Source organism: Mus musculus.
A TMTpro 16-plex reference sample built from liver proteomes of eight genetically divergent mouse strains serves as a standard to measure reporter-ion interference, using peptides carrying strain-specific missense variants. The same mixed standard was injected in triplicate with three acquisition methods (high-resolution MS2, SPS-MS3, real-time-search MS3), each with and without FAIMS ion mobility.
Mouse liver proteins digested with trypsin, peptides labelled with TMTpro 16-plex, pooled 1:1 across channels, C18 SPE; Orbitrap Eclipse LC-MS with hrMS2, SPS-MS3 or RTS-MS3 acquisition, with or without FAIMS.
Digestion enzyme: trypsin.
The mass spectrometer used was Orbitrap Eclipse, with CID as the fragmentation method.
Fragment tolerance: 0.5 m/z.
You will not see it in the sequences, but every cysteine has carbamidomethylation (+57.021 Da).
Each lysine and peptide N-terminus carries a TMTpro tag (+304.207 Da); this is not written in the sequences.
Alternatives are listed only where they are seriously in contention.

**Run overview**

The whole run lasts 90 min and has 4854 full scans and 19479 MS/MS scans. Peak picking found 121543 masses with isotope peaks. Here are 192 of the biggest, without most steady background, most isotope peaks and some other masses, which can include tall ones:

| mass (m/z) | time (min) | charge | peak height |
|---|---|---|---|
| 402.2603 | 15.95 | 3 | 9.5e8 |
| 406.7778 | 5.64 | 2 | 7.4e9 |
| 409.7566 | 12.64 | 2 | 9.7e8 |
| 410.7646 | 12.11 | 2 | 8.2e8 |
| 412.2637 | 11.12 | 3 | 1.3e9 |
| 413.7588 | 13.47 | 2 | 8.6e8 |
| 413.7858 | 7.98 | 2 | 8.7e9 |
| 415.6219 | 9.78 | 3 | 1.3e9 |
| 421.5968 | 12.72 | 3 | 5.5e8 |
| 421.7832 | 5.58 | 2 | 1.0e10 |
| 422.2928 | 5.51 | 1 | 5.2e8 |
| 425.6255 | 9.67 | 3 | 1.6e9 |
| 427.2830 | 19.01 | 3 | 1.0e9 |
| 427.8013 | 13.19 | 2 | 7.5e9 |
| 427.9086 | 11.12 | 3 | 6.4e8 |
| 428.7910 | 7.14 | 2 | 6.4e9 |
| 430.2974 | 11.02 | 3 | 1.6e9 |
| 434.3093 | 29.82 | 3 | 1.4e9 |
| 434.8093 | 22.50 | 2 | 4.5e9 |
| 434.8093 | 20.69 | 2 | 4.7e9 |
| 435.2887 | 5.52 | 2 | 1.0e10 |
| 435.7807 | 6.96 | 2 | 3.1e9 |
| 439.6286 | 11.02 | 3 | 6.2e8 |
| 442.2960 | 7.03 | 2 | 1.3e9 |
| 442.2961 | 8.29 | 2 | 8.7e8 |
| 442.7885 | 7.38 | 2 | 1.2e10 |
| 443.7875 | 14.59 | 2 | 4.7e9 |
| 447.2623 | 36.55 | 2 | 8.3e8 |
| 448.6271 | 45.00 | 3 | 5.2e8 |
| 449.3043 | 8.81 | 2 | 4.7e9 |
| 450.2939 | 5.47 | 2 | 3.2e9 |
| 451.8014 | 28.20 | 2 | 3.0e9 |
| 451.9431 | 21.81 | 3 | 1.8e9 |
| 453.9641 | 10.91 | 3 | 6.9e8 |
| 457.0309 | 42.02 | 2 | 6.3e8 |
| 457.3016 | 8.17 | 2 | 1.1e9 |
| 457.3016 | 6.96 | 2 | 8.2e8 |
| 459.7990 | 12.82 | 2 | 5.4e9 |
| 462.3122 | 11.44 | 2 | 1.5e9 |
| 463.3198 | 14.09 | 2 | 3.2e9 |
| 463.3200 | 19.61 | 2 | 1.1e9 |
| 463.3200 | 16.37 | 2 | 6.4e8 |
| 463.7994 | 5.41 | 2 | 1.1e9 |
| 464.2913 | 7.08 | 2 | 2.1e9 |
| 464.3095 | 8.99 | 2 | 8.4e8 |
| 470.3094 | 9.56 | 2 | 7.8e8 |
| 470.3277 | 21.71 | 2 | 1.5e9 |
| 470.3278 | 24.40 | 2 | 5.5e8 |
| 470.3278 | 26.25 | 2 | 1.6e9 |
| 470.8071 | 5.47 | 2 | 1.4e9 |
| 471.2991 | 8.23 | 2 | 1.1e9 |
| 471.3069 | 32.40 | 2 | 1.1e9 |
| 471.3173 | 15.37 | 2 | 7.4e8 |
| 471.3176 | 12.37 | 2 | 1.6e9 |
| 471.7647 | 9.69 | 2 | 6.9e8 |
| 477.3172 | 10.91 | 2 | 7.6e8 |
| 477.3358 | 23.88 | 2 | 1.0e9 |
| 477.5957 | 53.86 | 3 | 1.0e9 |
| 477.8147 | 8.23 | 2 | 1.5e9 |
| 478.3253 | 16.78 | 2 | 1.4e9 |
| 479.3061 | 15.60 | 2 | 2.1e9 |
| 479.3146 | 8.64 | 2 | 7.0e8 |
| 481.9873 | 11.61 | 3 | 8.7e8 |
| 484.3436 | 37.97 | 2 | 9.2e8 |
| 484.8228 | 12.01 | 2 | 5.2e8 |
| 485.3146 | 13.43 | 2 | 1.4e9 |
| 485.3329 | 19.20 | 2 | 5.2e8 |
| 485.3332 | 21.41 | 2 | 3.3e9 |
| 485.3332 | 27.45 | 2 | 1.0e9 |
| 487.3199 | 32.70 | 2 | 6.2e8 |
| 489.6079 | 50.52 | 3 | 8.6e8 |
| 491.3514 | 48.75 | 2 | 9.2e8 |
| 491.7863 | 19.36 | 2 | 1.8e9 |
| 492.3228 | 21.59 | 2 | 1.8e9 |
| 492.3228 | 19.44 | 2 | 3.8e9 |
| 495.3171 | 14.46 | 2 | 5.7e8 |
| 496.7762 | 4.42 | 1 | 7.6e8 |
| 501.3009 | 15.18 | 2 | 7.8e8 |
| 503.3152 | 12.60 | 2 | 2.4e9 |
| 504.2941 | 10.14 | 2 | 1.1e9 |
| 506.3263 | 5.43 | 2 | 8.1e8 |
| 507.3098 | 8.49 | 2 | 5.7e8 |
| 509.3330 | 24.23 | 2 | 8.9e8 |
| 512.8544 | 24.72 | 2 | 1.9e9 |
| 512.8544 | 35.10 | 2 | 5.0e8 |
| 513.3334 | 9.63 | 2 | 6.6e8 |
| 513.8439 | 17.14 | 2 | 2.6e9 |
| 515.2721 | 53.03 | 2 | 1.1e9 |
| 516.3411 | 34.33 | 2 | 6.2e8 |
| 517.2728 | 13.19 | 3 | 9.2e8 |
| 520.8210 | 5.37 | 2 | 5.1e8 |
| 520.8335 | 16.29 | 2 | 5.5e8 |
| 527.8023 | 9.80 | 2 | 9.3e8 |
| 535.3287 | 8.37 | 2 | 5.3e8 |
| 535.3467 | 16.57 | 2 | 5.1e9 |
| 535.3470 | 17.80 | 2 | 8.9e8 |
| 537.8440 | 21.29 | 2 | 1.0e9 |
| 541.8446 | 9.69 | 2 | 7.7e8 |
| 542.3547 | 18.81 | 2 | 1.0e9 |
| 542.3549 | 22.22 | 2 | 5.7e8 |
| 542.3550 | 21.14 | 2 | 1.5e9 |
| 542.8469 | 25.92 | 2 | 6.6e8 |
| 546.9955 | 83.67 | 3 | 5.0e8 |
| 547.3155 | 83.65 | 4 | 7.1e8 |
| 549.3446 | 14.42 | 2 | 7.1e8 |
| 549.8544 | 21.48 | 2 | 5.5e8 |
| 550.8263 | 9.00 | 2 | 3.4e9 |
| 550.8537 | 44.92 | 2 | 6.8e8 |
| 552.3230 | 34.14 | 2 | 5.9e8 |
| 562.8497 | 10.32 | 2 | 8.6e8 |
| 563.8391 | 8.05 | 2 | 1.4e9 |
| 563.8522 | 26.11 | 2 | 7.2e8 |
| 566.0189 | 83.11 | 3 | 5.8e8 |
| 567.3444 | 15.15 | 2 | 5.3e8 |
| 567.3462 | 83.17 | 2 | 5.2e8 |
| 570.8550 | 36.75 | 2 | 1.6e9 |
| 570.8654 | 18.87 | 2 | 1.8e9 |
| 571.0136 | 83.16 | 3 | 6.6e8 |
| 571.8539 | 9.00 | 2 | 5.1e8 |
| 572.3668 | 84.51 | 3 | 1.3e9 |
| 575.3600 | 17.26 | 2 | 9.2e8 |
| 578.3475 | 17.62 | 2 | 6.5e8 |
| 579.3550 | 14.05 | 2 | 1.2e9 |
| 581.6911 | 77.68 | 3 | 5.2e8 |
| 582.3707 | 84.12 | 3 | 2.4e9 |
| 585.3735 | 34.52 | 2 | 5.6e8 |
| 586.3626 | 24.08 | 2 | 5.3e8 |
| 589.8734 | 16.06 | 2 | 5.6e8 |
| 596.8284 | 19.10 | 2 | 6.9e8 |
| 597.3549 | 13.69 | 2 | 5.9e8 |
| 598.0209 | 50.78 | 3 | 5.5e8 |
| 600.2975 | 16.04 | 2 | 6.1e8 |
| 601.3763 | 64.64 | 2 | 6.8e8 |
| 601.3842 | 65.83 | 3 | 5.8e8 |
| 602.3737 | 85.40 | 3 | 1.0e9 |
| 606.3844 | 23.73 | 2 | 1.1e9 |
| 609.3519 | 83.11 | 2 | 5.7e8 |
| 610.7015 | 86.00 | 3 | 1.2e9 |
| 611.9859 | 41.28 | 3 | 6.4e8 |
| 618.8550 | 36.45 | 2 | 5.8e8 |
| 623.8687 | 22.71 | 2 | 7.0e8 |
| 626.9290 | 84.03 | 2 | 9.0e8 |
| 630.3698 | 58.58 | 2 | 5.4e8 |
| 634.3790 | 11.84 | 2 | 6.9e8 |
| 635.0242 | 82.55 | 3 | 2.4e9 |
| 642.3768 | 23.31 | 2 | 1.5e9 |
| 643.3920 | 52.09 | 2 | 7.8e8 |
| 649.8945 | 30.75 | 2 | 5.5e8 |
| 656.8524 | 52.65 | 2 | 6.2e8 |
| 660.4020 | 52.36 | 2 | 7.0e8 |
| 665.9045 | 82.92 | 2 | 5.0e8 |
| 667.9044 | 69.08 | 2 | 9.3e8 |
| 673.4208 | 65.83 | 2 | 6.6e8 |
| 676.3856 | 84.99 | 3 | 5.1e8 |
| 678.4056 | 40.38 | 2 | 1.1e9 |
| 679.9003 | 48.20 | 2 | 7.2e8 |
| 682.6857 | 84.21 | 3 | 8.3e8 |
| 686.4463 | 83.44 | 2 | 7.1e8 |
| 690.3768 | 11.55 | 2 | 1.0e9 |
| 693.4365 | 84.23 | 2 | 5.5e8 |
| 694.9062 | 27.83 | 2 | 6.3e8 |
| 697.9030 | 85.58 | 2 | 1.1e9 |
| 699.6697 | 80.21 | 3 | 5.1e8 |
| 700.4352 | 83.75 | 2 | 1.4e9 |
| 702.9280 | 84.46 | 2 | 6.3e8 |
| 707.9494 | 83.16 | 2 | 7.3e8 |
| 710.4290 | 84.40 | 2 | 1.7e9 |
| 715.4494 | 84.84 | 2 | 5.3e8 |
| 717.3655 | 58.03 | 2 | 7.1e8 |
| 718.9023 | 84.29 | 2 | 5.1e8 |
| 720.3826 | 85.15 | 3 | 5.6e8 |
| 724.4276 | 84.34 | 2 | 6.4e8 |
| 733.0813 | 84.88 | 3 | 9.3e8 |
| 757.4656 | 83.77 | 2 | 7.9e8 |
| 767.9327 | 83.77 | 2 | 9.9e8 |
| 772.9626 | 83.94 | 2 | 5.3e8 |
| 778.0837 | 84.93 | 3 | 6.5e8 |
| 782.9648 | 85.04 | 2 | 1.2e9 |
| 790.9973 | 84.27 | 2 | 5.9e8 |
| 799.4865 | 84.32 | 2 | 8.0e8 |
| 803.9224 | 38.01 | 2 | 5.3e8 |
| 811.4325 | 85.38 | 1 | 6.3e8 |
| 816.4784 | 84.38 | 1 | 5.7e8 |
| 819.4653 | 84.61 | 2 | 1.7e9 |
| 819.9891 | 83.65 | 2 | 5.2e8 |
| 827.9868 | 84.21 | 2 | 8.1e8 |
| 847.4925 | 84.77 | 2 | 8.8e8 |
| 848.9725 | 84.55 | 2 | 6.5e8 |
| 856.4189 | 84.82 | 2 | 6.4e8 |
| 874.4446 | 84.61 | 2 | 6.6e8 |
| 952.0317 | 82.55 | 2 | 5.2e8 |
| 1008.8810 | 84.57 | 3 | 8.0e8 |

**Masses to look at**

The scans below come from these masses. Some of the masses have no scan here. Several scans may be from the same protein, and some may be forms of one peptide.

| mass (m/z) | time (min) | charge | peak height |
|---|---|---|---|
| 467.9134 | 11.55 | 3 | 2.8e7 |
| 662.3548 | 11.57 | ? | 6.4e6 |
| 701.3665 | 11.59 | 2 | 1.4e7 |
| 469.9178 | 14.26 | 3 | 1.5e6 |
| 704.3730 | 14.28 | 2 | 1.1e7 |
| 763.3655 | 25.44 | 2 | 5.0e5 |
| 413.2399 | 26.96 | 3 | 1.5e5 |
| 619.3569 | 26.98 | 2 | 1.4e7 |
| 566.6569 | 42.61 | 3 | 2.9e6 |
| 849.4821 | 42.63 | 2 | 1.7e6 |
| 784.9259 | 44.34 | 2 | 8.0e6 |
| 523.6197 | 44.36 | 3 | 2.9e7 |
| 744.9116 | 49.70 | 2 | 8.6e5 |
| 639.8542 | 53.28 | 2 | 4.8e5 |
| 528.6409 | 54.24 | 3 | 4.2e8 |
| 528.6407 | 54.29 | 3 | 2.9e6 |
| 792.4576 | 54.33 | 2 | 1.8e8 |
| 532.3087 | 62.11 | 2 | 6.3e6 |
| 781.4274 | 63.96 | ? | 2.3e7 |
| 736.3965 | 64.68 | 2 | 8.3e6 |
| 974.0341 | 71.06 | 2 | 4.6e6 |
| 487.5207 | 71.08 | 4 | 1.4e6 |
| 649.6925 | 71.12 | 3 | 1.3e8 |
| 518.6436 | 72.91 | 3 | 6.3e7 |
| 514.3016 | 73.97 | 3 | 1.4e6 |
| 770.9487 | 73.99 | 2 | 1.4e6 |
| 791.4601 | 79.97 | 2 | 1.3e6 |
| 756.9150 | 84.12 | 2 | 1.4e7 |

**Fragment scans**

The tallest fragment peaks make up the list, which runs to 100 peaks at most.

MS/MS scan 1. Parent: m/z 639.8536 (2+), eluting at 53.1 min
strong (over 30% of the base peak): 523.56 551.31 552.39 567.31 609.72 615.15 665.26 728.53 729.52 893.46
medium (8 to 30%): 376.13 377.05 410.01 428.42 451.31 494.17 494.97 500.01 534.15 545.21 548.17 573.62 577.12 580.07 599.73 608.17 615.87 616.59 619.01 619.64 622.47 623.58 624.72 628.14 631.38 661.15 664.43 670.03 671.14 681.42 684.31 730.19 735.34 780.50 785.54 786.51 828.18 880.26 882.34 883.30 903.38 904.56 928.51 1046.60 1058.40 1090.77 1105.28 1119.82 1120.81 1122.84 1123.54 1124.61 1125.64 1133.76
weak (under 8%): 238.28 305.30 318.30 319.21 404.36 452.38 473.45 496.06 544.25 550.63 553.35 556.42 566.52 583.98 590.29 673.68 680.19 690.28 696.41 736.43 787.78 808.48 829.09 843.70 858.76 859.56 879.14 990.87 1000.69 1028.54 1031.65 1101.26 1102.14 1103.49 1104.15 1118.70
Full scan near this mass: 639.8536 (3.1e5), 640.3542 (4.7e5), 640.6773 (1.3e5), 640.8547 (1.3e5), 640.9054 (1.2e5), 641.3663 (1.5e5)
Interpreted peaks:
m/z 376.13: b1
m/z 473.45: b2
m/z 494.17: y4
m/z 544.25: b3
m/z 551.31: y5
m/z 615.15: b4
m/z 664.43: y6
m/z 728.53: b5
m/z 735.34: y7
m/z 736.43: y7 isotope
m/z 785.54: b6
m/z 903.38: y9
Call: APAAIGPYSQ [99%]
Source protein: 2-iminobutanoate/2-iminopropanoate deaminase (Rida, P52760)

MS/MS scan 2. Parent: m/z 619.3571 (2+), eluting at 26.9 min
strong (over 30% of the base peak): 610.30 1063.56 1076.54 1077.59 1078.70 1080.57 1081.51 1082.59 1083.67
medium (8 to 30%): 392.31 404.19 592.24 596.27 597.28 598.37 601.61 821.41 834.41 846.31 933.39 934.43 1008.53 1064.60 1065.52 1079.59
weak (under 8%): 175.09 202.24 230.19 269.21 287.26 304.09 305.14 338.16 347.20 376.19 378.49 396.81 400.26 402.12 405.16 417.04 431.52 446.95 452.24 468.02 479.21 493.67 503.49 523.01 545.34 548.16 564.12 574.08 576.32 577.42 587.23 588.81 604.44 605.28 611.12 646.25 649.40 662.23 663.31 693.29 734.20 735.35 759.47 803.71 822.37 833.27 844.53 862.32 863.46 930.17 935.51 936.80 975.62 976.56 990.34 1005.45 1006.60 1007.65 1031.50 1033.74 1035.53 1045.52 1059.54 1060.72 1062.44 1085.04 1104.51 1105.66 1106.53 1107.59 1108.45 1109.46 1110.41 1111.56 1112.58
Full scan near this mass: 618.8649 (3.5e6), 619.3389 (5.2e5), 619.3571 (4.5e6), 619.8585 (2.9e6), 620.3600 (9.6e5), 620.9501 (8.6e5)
Interpreted peaks:
m/z 175.09: y1
m/z 304.09: y2
m/z 392.31: b1
m/z 479.21: b2
m/z 592.24: b3
m/z 610.30: prec-H2O++
m/z 646.25: y5
m/z 693.29: b4
m/z 821.41: b5
m/z 822.37: b5 isotope
m/z 846.31: y7
m/z 934.43: b6
m/z 935.51: b6 isotope
m/z 1035.53: a7
m/z 1045.52: b7-H2O
m/z 1063.56: b7
m/z 1064.60: b7 isotope
Call: SSITQIER [99%]
Source protein: Solute carrier organic anion transporter family member 1B2 (Slco1b2, Q9JJL3)

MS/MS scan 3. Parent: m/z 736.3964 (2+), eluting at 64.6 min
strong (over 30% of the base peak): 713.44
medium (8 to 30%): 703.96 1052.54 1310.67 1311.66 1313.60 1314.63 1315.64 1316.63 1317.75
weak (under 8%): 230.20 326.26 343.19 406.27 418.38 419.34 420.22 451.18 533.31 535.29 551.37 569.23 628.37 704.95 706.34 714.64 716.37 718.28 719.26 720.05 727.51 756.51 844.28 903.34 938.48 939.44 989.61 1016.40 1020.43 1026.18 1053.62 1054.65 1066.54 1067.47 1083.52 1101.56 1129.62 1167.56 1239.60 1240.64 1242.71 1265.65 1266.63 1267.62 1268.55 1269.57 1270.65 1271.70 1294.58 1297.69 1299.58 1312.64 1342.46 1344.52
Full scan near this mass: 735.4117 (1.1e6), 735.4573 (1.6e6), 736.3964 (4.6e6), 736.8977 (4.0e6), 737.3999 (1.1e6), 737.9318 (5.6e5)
Interpreted peaks:
m/z 326.26: y3-NH3
m/z 343.19: y3
m/z 406.27: b1
m/z 569.23: b2
m/z 628.37: y6
m/z 716.37: b3
m/z 727.51: prec-H2O++
m/z 756.51: y7
m/z 903.34: y8
m/z 1016.40: b6
m/z 1066.54: y9
m/z 1067.47: y9 isotope
m/z 1129.62: b7
m/z 1297.69: b9
Call: TYFQGS[+27.9949]LPAR [40%]
Source protein: 2-iminobutanoate/2-iminopropanoate deaminase (Rida, P52760), if the peptide is right

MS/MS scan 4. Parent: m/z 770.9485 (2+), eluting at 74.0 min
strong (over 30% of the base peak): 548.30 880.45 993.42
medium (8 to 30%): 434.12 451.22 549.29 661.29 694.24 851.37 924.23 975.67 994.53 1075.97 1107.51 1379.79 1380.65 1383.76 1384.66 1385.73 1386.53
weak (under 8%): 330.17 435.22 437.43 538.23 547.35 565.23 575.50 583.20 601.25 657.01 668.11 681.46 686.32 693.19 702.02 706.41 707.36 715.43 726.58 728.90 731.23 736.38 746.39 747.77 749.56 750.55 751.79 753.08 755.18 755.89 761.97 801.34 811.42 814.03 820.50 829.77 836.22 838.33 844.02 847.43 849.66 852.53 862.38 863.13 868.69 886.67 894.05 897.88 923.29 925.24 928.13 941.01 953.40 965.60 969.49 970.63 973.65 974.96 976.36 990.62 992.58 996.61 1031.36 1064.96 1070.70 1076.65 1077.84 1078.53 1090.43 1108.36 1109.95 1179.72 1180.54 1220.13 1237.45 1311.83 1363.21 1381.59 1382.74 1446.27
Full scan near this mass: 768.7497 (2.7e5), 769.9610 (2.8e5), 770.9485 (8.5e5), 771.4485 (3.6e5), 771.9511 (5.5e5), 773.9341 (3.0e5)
Interpreted peaks:
m/z 434.12: b1
m/z 435.22: b1 isotope
m/z 451.22: y1
m/z 548.30: y2
m/z 549.29: y2 isotope
m/z 565.23: b2
m/z 661.29: y3
m/z 694.24: b3
m/z 847.43: y5
m/z 862.38: b5-H2O
m/z 880.45: b5
m/z 993.42: b6
m/z 994.53: b6 isotope
m/z 1107.51: y7
m/z 1108.36: y7 isotope
Call: EMESVIPK [99%]
Source protein: Oxysterol-binding protein-related protein 1 (Osbpl1a, Q91XL9)

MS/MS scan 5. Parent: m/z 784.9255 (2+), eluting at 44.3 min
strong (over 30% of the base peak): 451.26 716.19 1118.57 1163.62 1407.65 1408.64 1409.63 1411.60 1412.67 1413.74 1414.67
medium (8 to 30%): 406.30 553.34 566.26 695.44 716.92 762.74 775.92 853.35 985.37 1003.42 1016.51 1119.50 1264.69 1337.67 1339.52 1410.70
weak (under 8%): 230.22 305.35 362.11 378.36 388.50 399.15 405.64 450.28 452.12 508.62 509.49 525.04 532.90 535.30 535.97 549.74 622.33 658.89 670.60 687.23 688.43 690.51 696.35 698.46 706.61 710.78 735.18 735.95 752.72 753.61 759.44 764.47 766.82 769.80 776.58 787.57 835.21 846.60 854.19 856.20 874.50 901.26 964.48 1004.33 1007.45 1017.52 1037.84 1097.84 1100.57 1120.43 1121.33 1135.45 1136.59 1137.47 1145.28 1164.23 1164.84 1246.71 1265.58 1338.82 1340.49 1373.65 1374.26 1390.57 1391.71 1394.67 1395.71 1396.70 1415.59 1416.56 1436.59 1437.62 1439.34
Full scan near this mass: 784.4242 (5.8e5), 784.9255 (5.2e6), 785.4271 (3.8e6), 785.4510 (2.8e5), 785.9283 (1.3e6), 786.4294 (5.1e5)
Interpreted peaks:
m/z 378.36: a1
m/z 406.30: b1
m/z 451.26: y1
m/z 452.12: y1 isotope
m/z 535.30: b2-H2O
m/z 553.34: b2
m/z 566.26: y2
m/z 688.43: a3
m/z 695.44: y3
m/z 696.35: y3 isotope
m/z 698.46: b3-H2O
m/z 716.19: b3
m/z 759.44: a4
m/z 764.47: y4-H2O
m/z 775.92: prec-H2O++
m/z 787.57: b4
m/z 853.35: y5
m/z 854.19: y5 isotope
m/z 874.50: b5
m/z 985.37: b6-H2O
m/z 1003.42: b6
m/z 1004.33: b6 isotope
m/z 1016.51: y6
m/z 1017.52: y6 isotope
m/z 1100.57: b7-H2O
m/z 1118.57: b7
m/z 1119.50: b7 isotope
m/z 1163.62: y7
Call: TFYASEDK [99%]
Source protein: Betaine--homocysteine S-methyltransferase 1 (Bhmt, O35490)

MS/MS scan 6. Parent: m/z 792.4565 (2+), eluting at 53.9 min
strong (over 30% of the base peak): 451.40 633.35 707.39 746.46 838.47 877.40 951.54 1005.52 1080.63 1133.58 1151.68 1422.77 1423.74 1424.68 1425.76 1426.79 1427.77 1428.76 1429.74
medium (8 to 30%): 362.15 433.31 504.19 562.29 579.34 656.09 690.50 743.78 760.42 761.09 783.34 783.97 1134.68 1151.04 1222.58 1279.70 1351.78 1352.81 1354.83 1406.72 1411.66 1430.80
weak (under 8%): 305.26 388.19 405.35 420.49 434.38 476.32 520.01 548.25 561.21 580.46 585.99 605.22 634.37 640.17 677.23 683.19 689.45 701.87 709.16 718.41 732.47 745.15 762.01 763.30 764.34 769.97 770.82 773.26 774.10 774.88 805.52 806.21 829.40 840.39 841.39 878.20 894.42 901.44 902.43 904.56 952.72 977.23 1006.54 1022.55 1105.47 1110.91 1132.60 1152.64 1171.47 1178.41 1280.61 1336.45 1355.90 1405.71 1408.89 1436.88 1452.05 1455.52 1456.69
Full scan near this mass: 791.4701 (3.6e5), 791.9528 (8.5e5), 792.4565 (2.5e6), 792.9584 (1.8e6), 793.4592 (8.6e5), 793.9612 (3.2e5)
Interpreted peaks:
m/z 362.15: b1
m/z 405.35: a2
m/z 433.31: b2
m/z 451.40: y1
m/z 504.19: b3
m/z 562.29: y2-NH3
m/z 579.34: y2
m/z 580.46: y2 isotope
m/z 633.35: b4
m/z 634.37: b4 isotope
m/z 689.45: y3-H2O
m/z 690.50: y3-NH3
m/z 707.39: y3
m/z 718.41: a5
m/z 746.46: b5
m/z 783.34: prec-H2O++
m/z 838.47: y4
m/z 877.40: b6
m/z 878.20: b6 isotope
m/z 951.54: y5
m/z 952.72: y5 isotope
m/z 1005.52: b7
m/z 1006.54: b7 isotope
m/z 1080.63: y6
m/z 1133.58: b8
m/z 1134.68: b8 isotope
m/z 1151.68: y7
m/z 1152.64: y7 isotope
m/z 1222.58: y8
Call: GAAELMQQK [99%]
Source protein: Betaine--homocysteine S-methyltransferase 1 (Bhmt, O35490)

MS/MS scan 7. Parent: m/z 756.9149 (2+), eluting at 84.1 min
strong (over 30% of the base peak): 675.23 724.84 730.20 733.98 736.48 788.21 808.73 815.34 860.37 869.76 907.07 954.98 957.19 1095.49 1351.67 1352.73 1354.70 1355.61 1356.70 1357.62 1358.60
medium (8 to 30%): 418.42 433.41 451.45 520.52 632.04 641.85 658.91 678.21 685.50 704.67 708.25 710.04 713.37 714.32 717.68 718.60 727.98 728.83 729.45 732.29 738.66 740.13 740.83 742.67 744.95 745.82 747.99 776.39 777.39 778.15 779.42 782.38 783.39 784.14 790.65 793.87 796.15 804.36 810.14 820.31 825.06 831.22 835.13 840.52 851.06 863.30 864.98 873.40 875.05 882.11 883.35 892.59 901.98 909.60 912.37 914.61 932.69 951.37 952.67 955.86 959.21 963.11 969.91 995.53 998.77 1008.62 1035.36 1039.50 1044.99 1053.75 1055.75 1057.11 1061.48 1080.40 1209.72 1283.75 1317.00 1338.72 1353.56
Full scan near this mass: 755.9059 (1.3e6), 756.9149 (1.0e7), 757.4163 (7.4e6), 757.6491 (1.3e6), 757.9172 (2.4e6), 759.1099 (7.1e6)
Interpreted peaks:
m/z 675.23: b4
m/z 724.84: y5
m/z 747.99: prec-H2O++
m/z 788.21: b5
m/z 951.37: y7 or b6
m/z 1080.40: b7
m/z 1095.49: y9
Call: ISGLIYEET[+27.9949]R [40%]
Source protein: Histone H4 (H4c1, P62806), if the peptide is right

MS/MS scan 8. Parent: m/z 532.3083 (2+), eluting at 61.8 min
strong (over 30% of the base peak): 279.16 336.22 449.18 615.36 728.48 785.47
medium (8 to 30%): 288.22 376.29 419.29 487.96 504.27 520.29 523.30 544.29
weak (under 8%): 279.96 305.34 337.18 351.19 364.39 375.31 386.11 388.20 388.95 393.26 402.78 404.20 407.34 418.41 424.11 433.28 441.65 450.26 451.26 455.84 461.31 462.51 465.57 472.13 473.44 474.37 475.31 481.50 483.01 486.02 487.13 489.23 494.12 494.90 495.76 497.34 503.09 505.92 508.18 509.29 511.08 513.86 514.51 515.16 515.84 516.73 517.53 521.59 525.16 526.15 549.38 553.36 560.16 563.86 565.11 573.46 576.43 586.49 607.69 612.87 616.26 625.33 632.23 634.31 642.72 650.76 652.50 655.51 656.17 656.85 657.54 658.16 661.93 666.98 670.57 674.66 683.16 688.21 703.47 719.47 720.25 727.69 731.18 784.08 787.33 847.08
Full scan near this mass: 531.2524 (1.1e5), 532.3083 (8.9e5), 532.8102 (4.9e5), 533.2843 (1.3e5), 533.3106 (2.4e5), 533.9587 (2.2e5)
Against scan 1, this peptide measures about 215.09 Da lighter. Shared peaks include that scan's b1, b3, b4, b5 and b6. Moved by the same mass: scan 1's y4 to 279.16 (y2 here), y5 to 336.22 (y3 here), y6 to 449.18 (y4 here), y7 to 520.29 (y5 here).
Interpreted peaks:
m/z 279.16: y2
m/z 336.22: y3
m/z 376.29: b1
m/z 449.18: y4
m/z 450.26: y4 isotope
m/z 520.29: y5
m/z 523.30: prec-H2O++
m/z 544.29: b3
m/z 615.36: b4
m/z 616.26: b4 isotope
m/z 728.48: b5
m/z 785.47: b6
Call: APAAIGPY [99%]
Source protein: 2-iminobutanoate/2-iminopropanoate deaminase (Rida, P52760)

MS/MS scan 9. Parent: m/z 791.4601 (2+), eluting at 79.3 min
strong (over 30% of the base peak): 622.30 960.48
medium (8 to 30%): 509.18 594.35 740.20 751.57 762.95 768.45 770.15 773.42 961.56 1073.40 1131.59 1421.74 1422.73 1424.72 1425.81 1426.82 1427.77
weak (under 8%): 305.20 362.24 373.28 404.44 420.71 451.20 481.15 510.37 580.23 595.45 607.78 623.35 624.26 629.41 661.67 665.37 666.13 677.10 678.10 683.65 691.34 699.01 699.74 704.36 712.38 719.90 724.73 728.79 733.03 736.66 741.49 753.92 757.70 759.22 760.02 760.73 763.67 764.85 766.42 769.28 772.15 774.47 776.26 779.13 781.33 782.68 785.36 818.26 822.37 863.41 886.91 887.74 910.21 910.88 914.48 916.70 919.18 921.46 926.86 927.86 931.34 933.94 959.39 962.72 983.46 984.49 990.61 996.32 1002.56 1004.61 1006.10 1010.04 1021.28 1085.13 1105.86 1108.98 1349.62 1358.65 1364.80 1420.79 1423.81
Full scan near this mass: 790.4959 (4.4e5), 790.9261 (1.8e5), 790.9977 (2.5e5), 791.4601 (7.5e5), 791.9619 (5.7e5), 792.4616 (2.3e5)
Interpreted peaks:
m/z 362.24: b1
m/z 451.20: y1
m/z 509.18: b2
m/z 510.37: b2 isotope
m/z 580.23: y2
m/z 594.35: a3
m/z 622.30: b3
m/z 623.35: b3 isotope
m/z 691.34: a4
m/z 766.42: y4
m/z 863.41: y5
m/z 960.48: y6
m/z 961.56: y6 isotope
m/z 984.49: b7-H2O
m/z 1002.56: b7
m/z 1073.40: y7
m/z 1131.59: b8
Call: GFLPPAS[+27.9949]EK [90%]
Source protein: Betaine--homocysteine S-methyltransferase 1 (Bhmt, O35490) (or a close relative)

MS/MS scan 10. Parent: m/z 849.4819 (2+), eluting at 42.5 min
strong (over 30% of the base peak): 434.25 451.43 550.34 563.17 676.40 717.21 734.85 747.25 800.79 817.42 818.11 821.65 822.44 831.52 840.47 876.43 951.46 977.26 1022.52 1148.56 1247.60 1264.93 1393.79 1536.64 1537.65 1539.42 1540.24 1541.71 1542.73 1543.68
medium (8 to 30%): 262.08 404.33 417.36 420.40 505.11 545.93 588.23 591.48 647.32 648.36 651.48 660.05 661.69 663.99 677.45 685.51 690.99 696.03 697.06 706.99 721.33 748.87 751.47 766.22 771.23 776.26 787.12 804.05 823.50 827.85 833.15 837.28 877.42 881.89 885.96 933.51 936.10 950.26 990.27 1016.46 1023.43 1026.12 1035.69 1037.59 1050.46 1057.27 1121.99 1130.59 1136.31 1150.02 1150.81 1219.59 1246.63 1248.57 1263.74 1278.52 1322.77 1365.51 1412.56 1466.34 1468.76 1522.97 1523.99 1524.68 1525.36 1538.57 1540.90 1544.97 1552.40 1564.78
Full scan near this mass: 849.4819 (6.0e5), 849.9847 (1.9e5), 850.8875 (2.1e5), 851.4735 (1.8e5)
Interpreted peaks:
m/z 434.25: b1
m/z 451.43: y1
m/z 550.34: y2
m/z 563.17: b2
m/z 647.32: y3-NH3
m/z 648.36: a3
m/z 676.40: b3
m/z 677.45: b3 isotope
m/z 721.33: y4
m/z 747.25: b4
m/z 822.44: y5
m/z 823.50: y5 isotope
m/z 840.47: prec-H2O++
m/z 876.43: b5
m/z 877.42: b5 isotope
m/z 933.51: y6-H2O
m/z 951.46: y6
m/z 1016.46: b7-H2O
m/z 1022.52: y7
m/z 1023.43: y7 isotope
m/z 1130.59: b8-H2O
m/z 1148.56: b8
m/z 1219.59: a9
m/z 1246.63: y9-H2O
m/z 1247.60: b9
m/z 1248.57: b9 isotope
Call: EEIAETGNVK [99%]
Source protein: ATP-binding cassette sub-family C member 3 (Abcc3, B2RX12)

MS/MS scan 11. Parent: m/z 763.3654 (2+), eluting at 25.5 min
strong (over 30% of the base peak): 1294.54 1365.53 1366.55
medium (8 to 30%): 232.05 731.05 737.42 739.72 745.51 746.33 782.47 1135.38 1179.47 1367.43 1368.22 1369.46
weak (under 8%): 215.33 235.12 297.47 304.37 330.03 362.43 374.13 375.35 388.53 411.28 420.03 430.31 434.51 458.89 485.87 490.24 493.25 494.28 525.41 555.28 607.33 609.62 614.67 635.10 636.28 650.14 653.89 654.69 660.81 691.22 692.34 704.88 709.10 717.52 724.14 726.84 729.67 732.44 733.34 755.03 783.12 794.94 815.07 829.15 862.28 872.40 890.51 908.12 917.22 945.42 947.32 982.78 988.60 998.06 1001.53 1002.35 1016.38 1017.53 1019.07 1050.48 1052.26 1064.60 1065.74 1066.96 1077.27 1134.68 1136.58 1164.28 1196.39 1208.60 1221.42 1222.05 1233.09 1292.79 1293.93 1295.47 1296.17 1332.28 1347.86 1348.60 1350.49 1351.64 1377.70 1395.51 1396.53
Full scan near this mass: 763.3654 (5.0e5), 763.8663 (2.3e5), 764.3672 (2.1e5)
Interpreted peaks:
m/z 232.05: y2
m/z 493.25: y4-NH3
m/z 525.41: b2
m/z 636.28: b3-H2O
m/z 782.47: b4
m/z 872.40: y7
m/z 945.42: b5
m/z 1001.53: y8
m/z 1016.38: b6
m/z 1017.53: b6 isotope
m/z 1179.47: b7
m/z 1294.54: b8
m/z 1295.47: b8 isotope
m/z 1351.64: b9
Call: GYEQYAYDGR [99%]
Source protein: MHC class II antigen D (H2-D1, A0A2Z4T3F8)

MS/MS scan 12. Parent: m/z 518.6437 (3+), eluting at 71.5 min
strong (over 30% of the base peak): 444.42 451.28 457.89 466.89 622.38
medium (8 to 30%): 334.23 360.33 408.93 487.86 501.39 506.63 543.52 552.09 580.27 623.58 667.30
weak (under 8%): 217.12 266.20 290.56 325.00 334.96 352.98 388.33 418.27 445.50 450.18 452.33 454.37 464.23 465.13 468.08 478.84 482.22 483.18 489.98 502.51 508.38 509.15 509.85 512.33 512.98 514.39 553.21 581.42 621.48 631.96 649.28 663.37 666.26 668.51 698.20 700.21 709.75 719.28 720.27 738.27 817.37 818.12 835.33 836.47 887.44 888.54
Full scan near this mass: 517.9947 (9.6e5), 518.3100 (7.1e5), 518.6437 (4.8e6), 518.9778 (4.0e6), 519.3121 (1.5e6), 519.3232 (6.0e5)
Against scan 9, this peptide measures about 28.00 Da lighter. Recurring here: scan 9's b3, y1 and y2. Moved by the same mass: scan 9's y4 to 738.27, y5 to 835.33.
Interpreted peaks:
m/z 334.23: y3++ or a1
m/z 360.33: b4++
m/z 408.93: b5++
m/z 418.27: y5++
m/z 444.42: b6++
m/z 451.28: y1
m/z 452.33: y1 isotope
m/z 457.89: y6-H2O++
m/z 466.89: y6++
m/z 478.84: b7-H2O++
m/z 487.86: b7++
m/z 543.52: b8-H2O++
m/z 552.09: b8++
m/z 580.27: y2
m/z 581.42: y2 isotope
m/z 622.38: b3
m/z 667.30: y3
m/z 738.27: y4
m/z 817.37: y5-H2O
m/z 835.33: y5
m/z 836.47: y5 isotope
m/z 887.44: b6
m/z 888.54: b6 isotope
Call: GFLPPASEK [99%]
Source protein: Betaine--homocysteine S-methyltransferase 1 (Bhmt, O35490) (or a close relative)

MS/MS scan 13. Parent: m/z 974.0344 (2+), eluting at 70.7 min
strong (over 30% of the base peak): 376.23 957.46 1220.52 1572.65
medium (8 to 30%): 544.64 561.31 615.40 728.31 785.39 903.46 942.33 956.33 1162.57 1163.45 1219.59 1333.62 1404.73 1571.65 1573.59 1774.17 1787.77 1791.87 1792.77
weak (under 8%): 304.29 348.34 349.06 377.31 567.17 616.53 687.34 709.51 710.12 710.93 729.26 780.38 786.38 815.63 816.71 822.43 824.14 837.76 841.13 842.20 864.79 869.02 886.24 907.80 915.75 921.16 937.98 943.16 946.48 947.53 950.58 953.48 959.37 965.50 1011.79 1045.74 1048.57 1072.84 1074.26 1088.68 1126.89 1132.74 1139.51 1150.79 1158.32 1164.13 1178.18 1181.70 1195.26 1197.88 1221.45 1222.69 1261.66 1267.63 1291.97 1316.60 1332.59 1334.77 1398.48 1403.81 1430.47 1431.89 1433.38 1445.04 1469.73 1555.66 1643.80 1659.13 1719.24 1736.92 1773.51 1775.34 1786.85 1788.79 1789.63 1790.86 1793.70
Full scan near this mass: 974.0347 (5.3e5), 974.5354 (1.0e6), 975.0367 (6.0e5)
Against scan 1, this peptide measures about 668.36 Da heavier. Shared peaks include that scan's b1, b4, b5 and b6. Moved by the same mass: that scan's y4 to 1162.57 (y10 here), y5 to 1219.59 (y11 here), y6 to 1332.59 (y12 here), y7 to 1403.81 (y13 here), y9 to 1571.65 (y15 here).
Interpreted peaks:
m/z 348.34: a1
m/z 376.23: b1
m/z 377.31: b1 isotope
m/z 615.40: b4
m/z 616.53: b4 isotope
m/z 687.34: y6
m/z 728.31: b5
m/z 729.26: b5 isotope
m/z 785.39: b6
m/z 1045.74: b8
m/z 1048.57: y9-NH3
m/z 1132.74: b9
m/z 1162.57: y10
m/z 1219.59: y11
m/z 1332.59: y12
m/z 1403.81: y13
m/z 1571.65: y15
Call: APAAIGPYSQAVQVDR [99%]
Source protein: 2-iminobutanoate/2-iminopropanoate deaminase (Rida, P52760)

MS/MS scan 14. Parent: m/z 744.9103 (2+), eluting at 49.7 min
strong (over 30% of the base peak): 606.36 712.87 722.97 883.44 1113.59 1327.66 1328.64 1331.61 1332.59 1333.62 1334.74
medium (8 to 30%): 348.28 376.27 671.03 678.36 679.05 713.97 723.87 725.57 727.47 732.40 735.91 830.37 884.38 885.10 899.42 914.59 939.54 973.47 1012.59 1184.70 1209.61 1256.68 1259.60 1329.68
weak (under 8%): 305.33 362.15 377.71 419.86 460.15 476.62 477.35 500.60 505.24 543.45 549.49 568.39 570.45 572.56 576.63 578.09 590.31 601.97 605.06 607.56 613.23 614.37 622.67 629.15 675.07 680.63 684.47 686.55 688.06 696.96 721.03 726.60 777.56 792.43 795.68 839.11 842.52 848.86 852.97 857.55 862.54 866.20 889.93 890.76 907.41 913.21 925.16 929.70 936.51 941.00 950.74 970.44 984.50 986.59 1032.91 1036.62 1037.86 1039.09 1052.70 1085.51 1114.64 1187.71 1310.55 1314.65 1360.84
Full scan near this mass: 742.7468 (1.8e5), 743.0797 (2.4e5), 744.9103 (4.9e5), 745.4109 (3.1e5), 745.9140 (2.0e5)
Interpreted peaks:
m/z 348.28: a1
m/z 376.27: b1
m/z 477.35: b2
m/z 590.31: y5
m/z 606.36: b3
m/z 735.91: prec-H2O++
m/z 883.44: y8
m/z 884.38: y8 isotope
m/z 899.42: b6
m/z 1012.59: y9
m/z 1085.51: b7
m/z 1113.59: y10
m/z 1114.64: y10 isotope
m/z 1314.65: b10
Call: ATEPPVWTGAR [95%]
Source protein: Serine/threonine-protein phosphatase PGAM5, mitochondrial (Pgam5, A1A4A7)

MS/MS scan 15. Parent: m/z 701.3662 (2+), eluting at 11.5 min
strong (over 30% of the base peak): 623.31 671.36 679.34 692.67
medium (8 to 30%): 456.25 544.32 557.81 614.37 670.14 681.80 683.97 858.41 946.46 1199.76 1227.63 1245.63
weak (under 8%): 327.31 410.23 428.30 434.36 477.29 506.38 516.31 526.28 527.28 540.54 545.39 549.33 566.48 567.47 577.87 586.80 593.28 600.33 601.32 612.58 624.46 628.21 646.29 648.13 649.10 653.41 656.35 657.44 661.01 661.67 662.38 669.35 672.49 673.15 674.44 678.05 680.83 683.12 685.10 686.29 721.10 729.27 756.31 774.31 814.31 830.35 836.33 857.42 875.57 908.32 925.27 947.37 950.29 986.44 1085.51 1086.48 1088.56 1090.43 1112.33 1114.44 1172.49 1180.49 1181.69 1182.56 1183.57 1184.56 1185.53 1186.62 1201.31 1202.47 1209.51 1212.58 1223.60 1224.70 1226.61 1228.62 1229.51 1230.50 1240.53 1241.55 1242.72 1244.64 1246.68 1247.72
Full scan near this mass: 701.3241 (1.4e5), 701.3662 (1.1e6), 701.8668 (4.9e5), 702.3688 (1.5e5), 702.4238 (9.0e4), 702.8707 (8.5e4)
Interpreted peaks:
m/z 428.30: a1
m/z 456.25: b1
m/z 526.28: y4-H2O
m/z 544.32: y4
m/z 545.39: y4 isotope
m/z 692.67: prec-H2O++
m/z 729.27: b4
m/z 756.31: y6-H2O
m/z 857.42: y7-H2O
m/z 858.41: b5
m/z 946.46: y8
m/z 947.37: y8 isotope
m/z 986.44: b6
m/z 1114.44: b7
m/z 1227.63: b8
m/z 1228.62: b8 isotope
Call: EATTEQQLR with a sodium ion in place of a proton (+21.982 Da); the site is not settled [90%]
Source protein: Betaine--homocysteine S-methyltransferase 1 (Bhmt, O35490)

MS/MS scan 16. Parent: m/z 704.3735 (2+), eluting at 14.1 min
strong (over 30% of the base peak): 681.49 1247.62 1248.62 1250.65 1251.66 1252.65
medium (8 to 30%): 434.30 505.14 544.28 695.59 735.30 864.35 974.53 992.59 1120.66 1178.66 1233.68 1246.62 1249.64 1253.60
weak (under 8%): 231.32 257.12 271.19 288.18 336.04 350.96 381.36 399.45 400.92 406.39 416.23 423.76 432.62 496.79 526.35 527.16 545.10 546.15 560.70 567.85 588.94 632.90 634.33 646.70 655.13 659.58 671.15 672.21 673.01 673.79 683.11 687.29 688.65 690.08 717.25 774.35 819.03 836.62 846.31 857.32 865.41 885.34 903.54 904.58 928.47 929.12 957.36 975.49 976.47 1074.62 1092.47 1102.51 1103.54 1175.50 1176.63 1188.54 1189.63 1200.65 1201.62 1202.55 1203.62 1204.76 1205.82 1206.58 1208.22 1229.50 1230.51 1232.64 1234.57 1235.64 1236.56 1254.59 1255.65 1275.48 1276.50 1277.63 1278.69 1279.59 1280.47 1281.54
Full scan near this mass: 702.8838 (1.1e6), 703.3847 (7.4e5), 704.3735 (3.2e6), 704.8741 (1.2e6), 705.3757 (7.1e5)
Relative to scan 15, the neutral mass is about 6.01 Da heavier. Shared peaks include scan 15's y4. Shifted by that mass: scan 15's b4 to 735.30, b5 to 864.35, b6 to 992.59, b7 to 1120.66, b8 to 1233.68.
Interpreted peaks:
m/z 271.19: y2-NH3
m/z 406.39: a1
m/z 434.30: b1
m/z 505.14: b2
m/z 544.28: y4
m/z 545.10: y4 isotope
m/z 634.33: b3
m/z 695.59: prec-H2O++
m/z 735.30: b4
m/z 774.35: y6
m/z 846.31: b5-H2O
m/z 864.35: b5
m/z 865.41: b5 isotope
m/z 885.34: y7-H2O
m/z 903.54: y7
m/z 904.58: y7 isotope
m/z 974.53: y8
m/z 992.59: b6
m/z 1102.51: b7-H2O
m/z 1103.54: b7-NH3
m/z 1120.66: b7
m/z 1233.68: b8
m/z 1234.57: b8 isotope
Call: EAT[+27.9949]TEQQLR [90%]
Source protein: Betaine--homocysteine S-methyltransferase 1 (Bhmt, O35490)

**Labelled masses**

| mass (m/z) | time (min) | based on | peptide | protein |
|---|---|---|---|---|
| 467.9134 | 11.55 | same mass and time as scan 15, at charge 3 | EATTEQQLR plus a sodium ion in place of a proton (+21.982 Da), site not determined | Bhmt |
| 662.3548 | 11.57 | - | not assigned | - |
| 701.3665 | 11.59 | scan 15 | EATTEQQLR and a sodium ion in place of a proton (+21.982 Da), position not fixed by the fragments | Bhmt |
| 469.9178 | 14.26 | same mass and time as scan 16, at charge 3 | EAT[+27.9949]TEQQLR | Bhmt |
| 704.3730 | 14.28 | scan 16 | EAT[+27.9949]TEQQLR | Bhmt |
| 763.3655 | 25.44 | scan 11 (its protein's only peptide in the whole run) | GYEQYAYDGR | H2-D1 (rests on one peptide) |
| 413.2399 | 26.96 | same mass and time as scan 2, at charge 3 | SSITQIER | Slco1b2 |
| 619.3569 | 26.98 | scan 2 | SSITQIER | Slco1b2 |
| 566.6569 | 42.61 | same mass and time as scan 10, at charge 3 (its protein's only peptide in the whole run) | EEIAETGNVK | Abcc3 (rests on one peptide) |
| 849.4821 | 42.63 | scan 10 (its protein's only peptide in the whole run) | EEIAETGNVK | Abcc3 (rests on one peptide) |
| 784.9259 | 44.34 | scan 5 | TFYASEDK | Bhmt |
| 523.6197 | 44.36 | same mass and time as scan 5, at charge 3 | TFYASEDK | Bhmt |
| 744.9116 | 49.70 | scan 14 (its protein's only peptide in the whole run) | ATEPPVWTGAR | Pgam5 (rests on one peptide) |
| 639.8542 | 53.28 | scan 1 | APAAIGPYSQ | Rida |
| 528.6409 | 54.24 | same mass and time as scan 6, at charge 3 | GAAELMQQK | Bhmt |
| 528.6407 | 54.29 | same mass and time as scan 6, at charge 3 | GAAELMQQK | Bhmt |
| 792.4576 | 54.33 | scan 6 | GAAELMQQK | Bhmt |
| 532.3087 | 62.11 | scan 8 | APAAIGPY | Rida |
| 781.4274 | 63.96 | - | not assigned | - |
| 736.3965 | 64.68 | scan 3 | TYFQGS[+27.9949]LPAR (only a guess) | Rida, if the peptide is right |
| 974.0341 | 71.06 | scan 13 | APAAIGPYSQAVQVDR | Rida |
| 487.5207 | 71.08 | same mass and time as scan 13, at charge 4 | APAAIGPYSQAVQVDR | Rida |
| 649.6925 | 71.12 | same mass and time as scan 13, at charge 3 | APAAIGPYSQAVQVDR | Rida |
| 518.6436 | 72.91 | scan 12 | GFLPPASEK | Bhmt (or a close relative) |
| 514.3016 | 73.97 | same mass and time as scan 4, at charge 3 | EMESVIPK | Osbpl1a |
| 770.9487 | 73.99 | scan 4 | EMESVIPK | Osbpl1a |
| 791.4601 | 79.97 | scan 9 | GFLPPAS[+27.9949]EK | Bhmt (or a close relative) |
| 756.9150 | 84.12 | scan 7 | ISGLIYEET[+27.9949]R (only a guess) | H4c1, if the peptide is right |

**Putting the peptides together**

- Scans 1, 8 and 13: 3 peptides of 2-iminobutanoate/2-iminopropanoate deaminase (Rida, P52760). These scans cover residues 14-29 of its 135 residues. Scan 3 may belong here too.
- Scans 5, 6, 9, 12, 15 and 16: 4 peptides of Betaine--homocysteine S-methyltransferase 1 (Bhmt, O35490). These scans cover residues 75-82, 319-327 and 378-395 of its 407 residues. 1 of the peptides could also come from a close relative.